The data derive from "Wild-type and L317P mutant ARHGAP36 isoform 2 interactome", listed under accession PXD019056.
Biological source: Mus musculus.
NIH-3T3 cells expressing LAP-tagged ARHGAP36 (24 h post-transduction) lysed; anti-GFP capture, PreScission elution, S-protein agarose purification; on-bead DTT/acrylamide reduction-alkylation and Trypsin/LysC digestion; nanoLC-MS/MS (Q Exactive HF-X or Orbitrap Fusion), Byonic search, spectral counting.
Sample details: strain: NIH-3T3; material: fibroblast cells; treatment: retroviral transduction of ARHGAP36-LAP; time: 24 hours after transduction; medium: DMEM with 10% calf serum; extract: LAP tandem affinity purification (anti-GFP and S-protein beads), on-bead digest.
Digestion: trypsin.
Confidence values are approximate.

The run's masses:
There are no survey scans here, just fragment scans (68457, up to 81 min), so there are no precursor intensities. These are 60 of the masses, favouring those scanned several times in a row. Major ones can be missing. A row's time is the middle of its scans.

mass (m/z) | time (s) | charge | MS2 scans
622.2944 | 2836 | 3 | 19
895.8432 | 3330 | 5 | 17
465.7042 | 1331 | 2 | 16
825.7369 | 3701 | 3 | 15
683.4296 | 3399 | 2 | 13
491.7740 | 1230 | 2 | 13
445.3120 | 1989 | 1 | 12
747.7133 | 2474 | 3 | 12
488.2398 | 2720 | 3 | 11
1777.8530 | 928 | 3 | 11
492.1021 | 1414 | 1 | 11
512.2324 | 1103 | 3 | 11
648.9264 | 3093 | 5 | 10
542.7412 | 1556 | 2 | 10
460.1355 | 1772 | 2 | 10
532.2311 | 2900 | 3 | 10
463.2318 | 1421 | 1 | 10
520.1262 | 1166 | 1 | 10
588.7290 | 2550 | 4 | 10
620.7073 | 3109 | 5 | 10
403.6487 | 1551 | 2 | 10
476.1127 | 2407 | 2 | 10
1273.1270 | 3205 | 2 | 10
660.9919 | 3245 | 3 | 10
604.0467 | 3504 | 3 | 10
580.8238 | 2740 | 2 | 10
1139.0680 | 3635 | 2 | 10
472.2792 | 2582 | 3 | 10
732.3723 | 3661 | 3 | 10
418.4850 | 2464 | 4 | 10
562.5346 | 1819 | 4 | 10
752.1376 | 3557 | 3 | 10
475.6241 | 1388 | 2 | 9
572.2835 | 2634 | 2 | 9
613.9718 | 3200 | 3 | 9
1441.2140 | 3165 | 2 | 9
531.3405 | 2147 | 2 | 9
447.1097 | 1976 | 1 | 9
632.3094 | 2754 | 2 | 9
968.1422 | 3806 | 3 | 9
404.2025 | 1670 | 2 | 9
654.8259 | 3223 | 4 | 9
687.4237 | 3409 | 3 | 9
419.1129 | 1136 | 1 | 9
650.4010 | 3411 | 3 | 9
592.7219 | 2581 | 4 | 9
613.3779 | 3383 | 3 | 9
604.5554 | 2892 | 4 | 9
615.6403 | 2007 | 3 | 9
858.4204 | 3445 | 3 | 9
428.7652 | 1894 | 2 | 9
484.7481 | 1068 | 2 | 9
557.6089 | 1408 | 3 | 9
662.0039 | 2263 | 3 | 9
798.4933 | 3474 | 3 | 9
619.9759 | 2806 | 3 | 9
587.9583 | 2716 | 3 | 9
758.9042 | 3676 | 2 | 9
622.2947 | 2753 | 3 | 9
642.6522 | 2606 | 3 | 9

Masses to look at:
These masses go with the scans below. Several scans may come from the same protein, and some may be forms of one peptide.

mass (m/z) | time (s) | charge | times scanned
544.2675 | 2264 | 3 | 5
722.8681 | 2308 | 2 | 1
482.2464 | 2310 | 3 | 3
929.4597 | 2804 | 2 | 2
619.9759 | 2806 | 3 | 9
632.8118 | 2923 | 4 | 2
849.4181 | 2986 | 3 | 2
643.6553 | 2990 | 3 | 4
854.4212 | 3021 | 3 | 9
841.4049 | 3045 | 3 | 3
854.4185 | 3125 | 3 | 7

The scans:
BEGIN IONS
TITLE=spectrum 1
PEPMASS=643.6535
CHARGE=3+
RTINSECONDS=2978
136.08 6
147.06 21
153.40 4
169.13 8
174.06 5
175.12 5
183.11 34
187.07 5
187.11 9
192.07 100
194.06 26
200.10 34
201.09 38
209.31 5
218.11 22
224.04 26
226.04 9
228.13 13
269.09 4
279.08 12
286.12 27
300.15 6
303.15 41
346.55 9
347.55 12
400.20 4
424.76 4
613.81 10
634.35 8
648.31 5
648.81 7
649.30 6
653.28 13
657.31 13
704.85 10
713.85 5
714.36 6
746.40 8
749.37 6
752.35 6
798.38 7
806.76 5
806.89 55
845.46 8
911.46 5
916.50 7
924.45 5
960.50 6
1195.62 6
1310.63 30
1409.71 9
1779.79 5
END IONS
Matches: {"C(+71.04)KPVNTFVHESLADVQA": "99%"}
From: Ribonuclease pancreatic (RNASE1, P61823, Bos taurus), a common contaminant
Fragment assignments: 147.06 a1, 187.07 int AD, 200.10 y2-H2O, 201.09 y2-NH3, 218.11 y2, 228.13 int VQ, 286.12 b2-NH3, 300.15 y3-NH3, 303.15 b2, 400.20 b3, 613.81 b10++, 648.31 b11-H2O++, 648.81 b11-NH3++, 657.31 b11++, 704.85 b12-H2O++, 713.85 b12++, 714.36 b6, 749.37 b13++, 798.38 b14-NH3++, 806.89 b14++, 911.46 b16-H2O++, 960.50 b8

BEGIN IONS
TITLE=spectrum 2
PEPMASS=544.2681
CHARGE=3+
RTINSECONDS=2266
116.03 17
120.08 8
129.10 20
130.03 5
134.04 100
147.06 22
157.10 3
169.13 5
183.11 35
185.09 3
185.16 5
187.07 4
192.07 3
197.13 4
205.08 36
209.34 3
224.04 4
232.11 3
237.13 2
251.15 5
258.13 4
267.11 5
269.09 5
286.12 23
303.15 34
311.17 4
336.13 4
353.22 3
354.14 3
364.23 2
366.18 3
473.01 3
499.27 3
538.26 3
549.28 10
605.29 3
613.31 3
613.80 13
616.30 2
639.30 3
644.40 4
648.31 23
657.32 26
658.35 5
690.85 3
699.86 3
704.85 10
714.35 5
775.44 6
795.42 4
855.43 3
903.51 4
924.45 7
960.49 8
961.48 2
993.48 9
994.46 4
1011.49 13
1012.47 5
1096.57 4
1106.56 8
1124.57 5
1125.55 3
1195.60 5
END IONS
Compared with scan 1, this peptide measures about 298.16 Da lighter. Recurring here: scan 1's b2, b6, b8, b10++ and b11++.
Matches: {"C(+71.04)KPVNTFVHESLAD": "98%"}
From: Ribonuclease pancreatic (RNASE1, P61823, Bos taurus), a common contaminant
Fragment assignments: 116.03 y1-H2O, 120.08 imm(F), 134.04 y1, 147.06 a1, 169.13 int PV-CO, 187.07 y2-H2O, 197.13 int PV, 205.08 y2, 237.13 int VH, 267.11 int HE, 286.12 b2-NH3, 303.15 b2, 311.17 int PVN, 336.13 int HES-H2O, 354.14 int HES, 366.18 int VHE, 499.27 b4, 538.26 prec-H2O+++, 549.28 b9++, 605.29 b10-NH3++, 613.31 b5, 613.80 b10++, 616.30 y11++, 648.31 b11-H2O++, 657.32 b11++, 704.85 b12-H2O++, 714.35 b6, 960.49 b8

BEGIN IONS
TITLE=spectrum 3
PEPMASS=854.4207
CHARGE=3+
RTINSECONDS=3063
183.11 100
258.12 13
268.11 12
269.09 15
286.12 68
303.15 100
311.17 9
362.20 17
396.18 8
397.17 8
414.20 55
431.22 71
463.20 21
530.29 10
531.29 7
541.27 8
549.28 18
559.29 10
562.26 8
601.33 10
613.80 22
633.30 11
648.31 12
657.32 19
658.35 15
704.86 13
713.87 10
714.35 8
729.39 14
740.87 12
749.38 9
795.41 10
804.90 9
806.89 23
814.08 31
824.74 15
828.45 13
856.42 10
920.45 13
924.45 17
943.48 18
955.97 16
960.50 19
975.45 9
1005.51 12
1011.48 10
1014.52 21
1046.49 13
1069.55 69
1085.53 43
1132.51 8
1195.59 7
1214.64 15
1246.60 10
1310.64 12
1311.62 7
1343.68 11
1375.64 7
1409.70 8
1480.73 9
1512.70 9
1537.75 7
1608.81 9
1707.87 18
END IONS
Matches: not identified

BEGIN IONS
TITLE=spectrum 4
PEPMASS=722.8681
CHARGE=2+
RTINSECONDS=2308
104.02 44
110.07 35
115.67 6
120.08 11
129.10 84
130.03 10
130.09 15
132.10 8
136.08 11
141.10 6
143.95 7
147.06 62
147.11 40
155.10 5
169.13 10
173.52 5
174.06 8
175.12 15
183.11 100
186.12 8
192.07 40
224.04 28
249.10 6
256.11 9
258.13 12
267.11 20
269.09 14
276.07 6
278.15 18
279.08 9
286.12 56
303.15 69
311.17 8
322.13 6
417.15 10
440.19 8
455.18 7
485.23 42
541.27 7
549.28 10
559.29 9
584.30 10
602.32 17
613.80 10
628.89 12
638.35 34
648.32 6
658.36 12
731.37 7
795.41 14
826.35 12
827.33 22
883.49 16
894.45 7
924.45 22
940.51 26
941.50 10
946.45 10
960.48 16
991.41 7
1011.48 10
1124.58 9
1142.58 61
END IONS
Against scan 2, this peptide measures about 186.06 Da lighter. The peaks in common include that scan's b2, b8, b9++ and b10++.
Matches: {"C(+71.04)KPVNTFVHESL": "99%"}
From: Ribonuclease pancreatic (RNASE1, P61823, Bos taurus), a common contaminant
Fragment assignments: 110.07 imm(H), 120.08 imm(F), 132.10 y1, 147.06 a1, 286.12 b2-NH3, 303.15 b2, 311.17 int PVN, 485.23 y4, 549.28 b9++, 559.29 int PVNTF, 584.30 y5, 613.80 b10++, 648.32 b11-H2O++, 731.37 y6, 946.45 y8, 960.48 b8, 1124.58 y10-H2O, 1142.58 y10

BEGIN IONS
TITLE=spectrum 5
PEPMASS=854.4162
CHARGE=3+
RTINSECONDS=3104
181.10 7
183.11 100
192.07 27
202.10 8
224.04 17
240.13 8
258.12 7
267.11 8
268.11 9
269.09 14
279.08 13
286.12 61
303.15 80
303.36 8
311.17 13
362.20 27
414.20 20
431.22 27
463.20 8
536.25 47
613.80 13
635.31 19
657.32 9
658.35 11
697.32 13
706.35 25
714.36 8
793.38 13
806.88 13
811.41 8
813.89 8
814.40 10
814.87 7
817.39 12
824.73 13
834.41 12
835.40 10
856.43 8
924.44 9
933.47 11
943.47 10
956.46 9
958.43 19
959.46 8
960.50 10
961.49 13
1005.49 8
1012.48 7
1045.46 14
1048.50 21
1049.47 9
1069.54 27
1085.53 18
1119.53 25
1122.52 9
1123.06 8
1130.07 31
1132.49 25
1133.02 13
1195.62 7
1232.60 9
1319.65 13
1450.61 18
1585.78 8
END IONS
Compared with scan 1, the neutral mass is about 632.29 Da heavier. Recurring here: that scan's b2, b6 and b8.
Matches: {"C(+71.04)KPVNTFVH(+15.99)ESLADVQAVC(+71.04)SQK": "55%", "none of these": "45%"}
From: Ribonuclease pancreatic (RNASE1, P61823, Bos taurus), a common contaminant, if the peptide is right
Fragment assignments: 286.12 b2-NH3, 303.15 b2, 311.17 int PVN, 362.20 y3, 414.20 int ADVQ, 431.22 b7++, 536.25 y4, 635.31 y5, 658.35 int PVNTFV, 697.32 b6-NH3, 706.35 y6, 714.36 b6, 814.87 b14++, 817.39 y7-NH3, 834.41 y7, 924.44 y16++, 933.47 y8, 943.47 b8-NH3, 960.50 b8, 1048.50 y9, 1119.53 y10, 1130.07 y20++, 1232.60 y11, 1319.65 y12

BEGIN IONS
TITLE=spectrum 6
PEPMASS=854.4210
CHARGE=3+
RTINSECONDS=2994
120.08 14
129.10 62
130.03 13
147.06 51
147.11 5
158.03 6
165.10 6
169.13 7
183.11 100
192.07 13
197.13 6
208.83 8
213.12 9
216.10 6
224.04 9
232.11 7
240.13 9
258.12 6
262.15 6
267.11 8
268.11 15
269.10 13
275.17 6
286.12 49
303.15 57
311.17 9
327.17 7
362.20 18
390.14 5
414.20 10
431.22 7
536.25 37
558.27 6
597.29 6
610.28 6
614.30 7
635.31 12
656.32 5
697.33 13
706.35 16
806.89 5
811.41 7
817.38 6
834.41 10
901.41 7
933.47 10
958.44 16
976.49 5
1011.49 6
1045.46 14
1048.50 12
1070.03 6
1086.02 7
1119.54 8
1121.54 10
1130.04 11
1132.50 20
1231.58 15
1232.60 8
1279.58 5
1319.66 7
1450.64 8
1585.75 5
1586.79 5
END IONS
Matches: {"C(+71.04)KP(+15.99)VNTFVHESLADVQAVC(+71.04)SQK": "50%", "C(+71.04)KPVNTFVH(+15.99)ESLADVQAVC(+71.04)SQK": "5%", "none of these": "45%"}
From: Ribonuclease pancreatic (RNASE1, P61823, Bos taurus), a common contaminant, if the peptide is right
Fragment assignments, assuming the first: 120.08 imm(F), 129.10 y1-H2O, 147.06 a1, 147.11 y1, 213.12 int P(+15.99)V, 216.10 int NT, 267.11 int HE, 275.17 y2, 286.12 b2-NH3, 303.15 b2, 327.17 int P(+15.99)VN, 362.20 y3, 390.14 int C(+71.04)SQ, 414.20 int ADVQ, 536.25 y4, 635.31 y5, 656.32 b11-H2O++, 706.35 y6, 817.38 y7-NH3, 834.41 y7, 933.47 y8, 976.49 b8, 1048.50 y9, 1119.54 y10, 1121.54 y20-NH3++, 1130.04 y20++, 1319.66 y12, 1585.75 y14

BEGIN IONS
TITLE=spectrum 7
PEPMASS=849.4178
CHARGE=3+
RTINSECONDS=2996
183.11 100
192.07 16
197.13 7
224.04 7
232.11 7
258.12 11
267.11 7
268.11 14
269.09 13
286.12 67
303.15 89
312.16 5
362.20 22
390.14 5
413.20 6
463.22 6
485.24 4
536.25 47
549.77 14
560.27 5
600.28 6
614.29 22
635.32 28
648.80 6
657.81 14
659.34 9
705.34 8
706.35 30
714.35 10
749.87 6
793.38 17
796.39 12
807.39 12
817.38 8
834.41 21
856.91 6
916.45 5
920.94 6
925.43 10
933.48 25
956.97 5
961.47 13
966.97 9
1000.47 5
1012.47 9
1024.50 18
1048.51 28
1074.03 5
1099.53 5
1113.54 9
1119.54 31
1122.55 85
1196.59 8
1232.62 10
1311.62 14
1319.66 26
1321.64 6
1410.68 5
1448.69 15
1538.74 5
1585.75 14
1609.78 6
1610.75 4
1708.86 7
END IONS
Matches: {"C(+71.04)KPVN(+0.98)TFVHESLADVQAVC(+71.04)SQK": "98%"}
From: Ribonuclease pancreatic (RNASE1, P61823, Bos taurus), a common contaminant
Fragment assignments: 197.13 int PV, 267.11 int HE, 286.12 b2-NH3, 303.15 b2, 312.16 int PVN(+0.98), 362.20 y3, 390.14 int C(+71.04)SQ, 413.20 int PVN(+0.98)T, 463.22 int VN(+0.98)TF, 536.25 y4, 549.77 b9++, 560.27 y10++, 614.29 b5, 635.32 y5, 648.80 b11-H2O++, 657.81 b11++, 659.34 int PVN(+0.98)TFV, 705.34 b12-H2O++, 706.35 y6, 714.35 b12++, 749.87 b13++, 793.38 y14++, 807.39 b14++, 817.38 y7-NH3, 834.41 y7, 856.91 b15++, 916.45 y16++, 920.94 b16++, 933.48 y8, 961.47 b8, 966.97 y17++, 1024.50 y18++, 1048.51 y9, 1074.03 y19++, 1113.54 y20-H2O++, 1119.54 y10, 1122.55 y20++, 1232.62 y11, 1319.66 y12, 1410.68 b12-NH3, 1448.69 y13, 1585.75 y14

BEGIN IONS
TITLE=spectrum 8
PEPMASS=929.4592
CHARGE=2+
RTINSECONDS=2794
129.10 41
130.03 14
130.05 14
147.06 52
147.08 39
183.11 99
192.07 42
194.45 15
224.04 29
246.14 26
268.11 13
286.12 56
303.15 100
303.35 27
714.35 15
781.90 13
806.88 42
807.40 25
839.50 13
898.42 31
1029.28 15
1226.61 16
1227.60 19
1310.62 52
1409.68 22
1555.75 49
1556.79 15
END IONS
Compared with scan 1, the neutral mass is about 71.03 Da lighter. Shared peaks include that scan's b2, b6 and b14++. Moved by the same mass: scan 1's y2 to 147.08 (y1 here).
Matches: {"C(+71.04)KPVNTFVHESLADVQ": "90%"}
From: Ribonuclease pancreatic (RNASE1, P61823, Bos taurus), a common contaminant
Fragment assignments: 130.05 y1-NH3, 147.06 a1, 147.08 y1, 246.14 y2, 286.12 b2-NH3, 303.15 b2, 714.35 b6, 806.88 b14++, 898.42 y8, 1226.61 b10, 1227.60 y11-H2O, 1409.68 b12-NH3, 1555.75 y14

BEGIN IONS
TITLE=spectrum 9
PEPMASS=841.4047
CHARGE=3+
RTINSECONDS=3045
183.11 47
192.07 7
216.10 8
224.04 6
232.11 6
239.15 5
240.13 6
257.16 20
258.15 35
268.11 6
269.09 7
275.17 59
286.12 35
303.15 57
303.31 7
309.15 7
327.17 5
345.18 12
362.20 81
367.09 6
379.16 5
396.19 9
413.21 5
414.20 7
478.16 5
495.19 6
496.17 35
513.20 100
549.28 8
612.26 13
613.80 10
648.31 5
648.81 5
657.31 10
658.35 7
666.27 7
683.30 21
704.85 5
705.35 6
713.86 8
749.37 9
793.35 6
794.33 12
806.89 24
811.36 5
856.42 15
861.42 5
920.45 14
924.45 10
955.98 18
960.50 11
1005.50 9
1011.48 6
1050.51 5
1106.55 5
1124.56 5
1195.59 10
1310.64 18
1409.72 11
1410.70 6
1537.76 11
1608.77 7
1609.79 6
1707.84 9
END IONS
Compared with scan 1, this peptide measures about 593.25 Da heavier. Recurring here: that scan's b2, b8, b10++, b11++, b12++, b13++ and b14++. Moved by the same mass: scan 1's y2 to 811.36 (y7 here).
Matches: {"C(+71.04)KPVNTFVHESLADVQAVC(+47.98)SQK": "90%"}
From: Ribonuclease pancreatic (RNASE1, P61823, Bos taurus), a common contaminant
Fragment assignments: 216.10 int NT, 257.16 y2-H2O, 258.15 y2-NH3, 275.17 y2, 286.12 b2-NH3, 303.15 b2, 345.18 y3-NH3, 362.20 y3, 367.09 int C(+47.98)SQ, 414.20 int ADVQ, 495.19 y4-H2O, 496.17 y4-NH3, 513.20 y4, 549.28 b9++, 612.26 y5, 613.80 b10++, 648.31 b11-H2O++, 648.81 y12++, 657.31 b11++, 666.27 y6-NH3, 683.30 y6, 704.85 b12-H2O++, 705.35 b12-NH3++, 713.86 b12++, 749.37 b13++, 793.35 y7-H2O, 794.33 y7-NH3, 806.89 b14++, 811.36 y7, 856.42 b15++, 861.42 b7, 920.45 b16++, 955.98 b17++, 960.50 b8, 1005.50 b18++

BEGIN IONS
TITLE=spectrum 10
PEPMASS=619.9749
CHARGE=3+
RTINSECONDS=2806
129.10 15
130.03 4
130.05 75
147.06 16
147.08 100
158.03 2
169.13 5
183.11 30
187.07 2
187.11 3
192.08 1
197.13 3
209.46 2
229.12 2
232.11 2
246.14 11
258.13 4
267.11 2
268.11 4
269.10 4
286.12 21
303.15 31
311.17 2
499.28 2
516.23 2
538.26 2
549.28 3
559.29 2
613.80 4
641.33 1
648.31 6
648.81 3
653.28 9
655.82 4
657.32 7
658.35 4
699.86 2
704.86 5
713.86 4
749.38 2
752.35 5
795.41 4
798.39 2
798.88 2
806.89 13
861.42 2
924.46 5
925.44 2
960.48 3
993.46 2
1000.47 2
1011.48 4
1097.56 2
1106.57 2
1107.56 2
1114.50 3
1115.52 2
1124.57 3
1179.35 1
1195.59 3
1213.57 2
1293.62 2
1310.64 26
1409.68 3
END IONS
The same neutral mass as scan 8, in a different charge state and at about the same time. Shared peaks include scan 8's b2, b14++, y1 and y2.
Matches: {"C(+71.04)KPVNTFVHESLADVQ": "99%"}
From: Ribonuclease pancreatic (RNASE1, P61823, Bos taurus), a common contaminant
Fragment assignments: 130.05 y1-NH3, 147.06 a1, 147.08 y1, 169.13 int PV-CO, 187.07 int AD, 197.13 int PV, 229.12 y2-NH3, 246.14 y2, 267.11 int HE, 286.12 b2-NH3, 303.15 b2, 311.17 int PVN, 549.28 b9++, 559.29 int PVNTF, 613.80 b10++, 648.31 b11-H2O++, 648.81 b11-NH3++, 657.32 b11++, 704.86 b12-H2O++, 713.86 b12++, 749.38 b13++, 806.89 b14++, 861.42 b7, 1097.56 b9, 1409.68 b12-NH3

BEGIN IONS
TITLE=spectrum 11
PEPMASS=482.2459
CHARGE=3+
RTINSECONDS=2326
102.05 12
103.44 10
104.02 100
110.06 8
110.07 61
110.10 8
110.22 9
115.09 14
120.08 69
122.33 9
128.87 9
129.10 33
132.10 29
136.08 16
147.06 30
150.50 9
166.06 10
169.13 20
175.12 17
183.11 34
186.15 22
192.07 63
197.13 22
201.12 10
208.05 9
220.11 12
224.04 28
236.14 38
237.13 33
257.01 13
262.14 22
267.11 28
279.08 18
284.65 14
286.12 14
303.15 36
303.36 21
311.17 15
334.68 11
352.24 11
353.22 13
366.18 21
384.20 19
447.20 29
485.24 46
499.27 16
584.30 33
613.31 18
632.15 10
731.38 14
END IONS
The same neutral mass as scan 4, in a different charge state and at about the same time. Recurring here: scan 4's b2, y1, y4, y5 and y6.
Matches: {"C(+71.04)KPVNTFVHESL": "99%"}
From: Ribonuclease pancreatic (RNASE1, P61823, Bos taurus), a common contaminant
Fragment assignments: 102.05 imm(E), 110.07 imm(H), 120.08 imm(F), 132.10 y1, 147.06 a1, 201.12 y2-H2O, 286.12 b2-NH3, 303.15 b2, 311.17 int PVN, 366.18 int VHE, 384.20 int FVH, 485.24 y4, 499.27 b4, 584.30 y5, 613.31 b5, 731.38 y6

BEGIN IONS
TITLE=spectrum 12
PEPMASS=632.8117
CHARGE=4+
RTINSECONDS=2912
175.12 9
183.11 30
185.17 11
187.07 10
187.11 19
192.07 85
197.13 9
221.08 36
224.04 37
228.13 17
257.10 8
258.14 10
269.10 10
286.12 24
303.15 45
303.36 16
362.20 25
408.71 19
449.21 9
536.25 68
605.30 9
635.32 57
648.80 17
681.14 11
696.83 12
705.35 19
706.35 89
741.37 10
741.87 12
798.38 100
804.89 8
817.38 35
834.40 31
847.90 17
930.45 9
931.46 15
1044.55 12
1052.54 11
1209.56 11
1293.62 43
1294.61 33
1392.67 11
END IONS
Matches: {"C(+71.04)KPVN(-17.03)TFVHESLADVQAVC(+71.04)SQK": "35%", "none of these": "65%"}
From: Ribonuclease pancreatic (RNASE1, P61823, Bos taurus), a common contaminant, if the peptide is right
Fragment assignments: 187.07 int AD, 197.13 int PV, 228.13 int VQ, 258.14 y2-NH3, 286.12 b2-NH3, 303.15 b2, 362.20 y3, 408.71 y7-H2O++, 536.25 y4, 635.32 y5, 648.80 b11++, 696.83 b12-NH3++, 705.35 b12++, 706.35 y6, 798.38 b14++, 817.38 y7-NH3, 834.40 y7, 1209.56 b10, 1392.67 b12-NH3

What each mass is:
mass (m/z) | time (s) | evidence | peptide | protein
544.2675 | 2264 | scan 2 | C(+71.04)KPVNTFVHESLAD | RNASE1 of Bos taurus, a contaminant
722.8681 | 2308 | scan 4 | C(+71.04)KPVNTFVHESL | RNASE1 of Bos taurus, a contaminant
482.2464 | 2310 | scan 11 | C(+71.04)KPVNTFVHESL | RNASE1 of Bos taurus, a contaminant
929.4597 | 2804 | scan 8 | C(+71.04)KPVNTFVHESLADVQ | RNASE1 of Bos taurus, a contaminant
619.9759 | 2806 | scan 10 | C(+71.04)KPVNTFVHESLADVQ | RNASE1 of Bos taurus, a contaminant
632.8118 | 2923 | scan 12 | C(+71.04)KPVN(-17.03)TFVHESLADVQAVC(+71.04)SQK (only a guess) | RNASE1 of Bos taurus, a contaminant, if the peptide is right
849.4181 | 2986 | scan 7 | C(+71.04)KPVN(+0.98)TFVHESLADVQAVC(+71.04)SQK | RNASE1 of Bos taurus, a contaminant
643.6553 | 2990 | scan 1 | C(+71.04)KPVNTFVHESLADVQA | RNASE1 of Bos taurus, a contaminant
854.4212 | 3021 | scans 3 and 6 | C(+71.04)KP(+15.99)VNTFVHESLADVQAVC(+71.04)SQK (uncertain) | RNASE1 of Bos taurus, a contaminant, if the peptide is right
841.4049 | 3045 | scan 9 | C(+71.04)KPVNTFVHESLADVQAVC(+47.98)SQK | RNASE1 of Bos taurus, a contaminant
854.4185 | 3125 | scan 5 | C(+71.04)KPVNTFVH(+15.99)ESLADVQAVC(+71.04)SQK (uncertain) | RNASE1 of Bos taurus, a contaminant, if the peptide is right

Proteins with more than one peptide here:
- Scans 1, 2, 4, 7, 8, 9, 10 and 11: 5 peptides of Ribonuclease pancreatic (RNASE1, P61823, Bos taurus), a common contaminant. These scans cover residues 66-87 of its 150 residues. Scans 5, 6 and 12 may belong here too.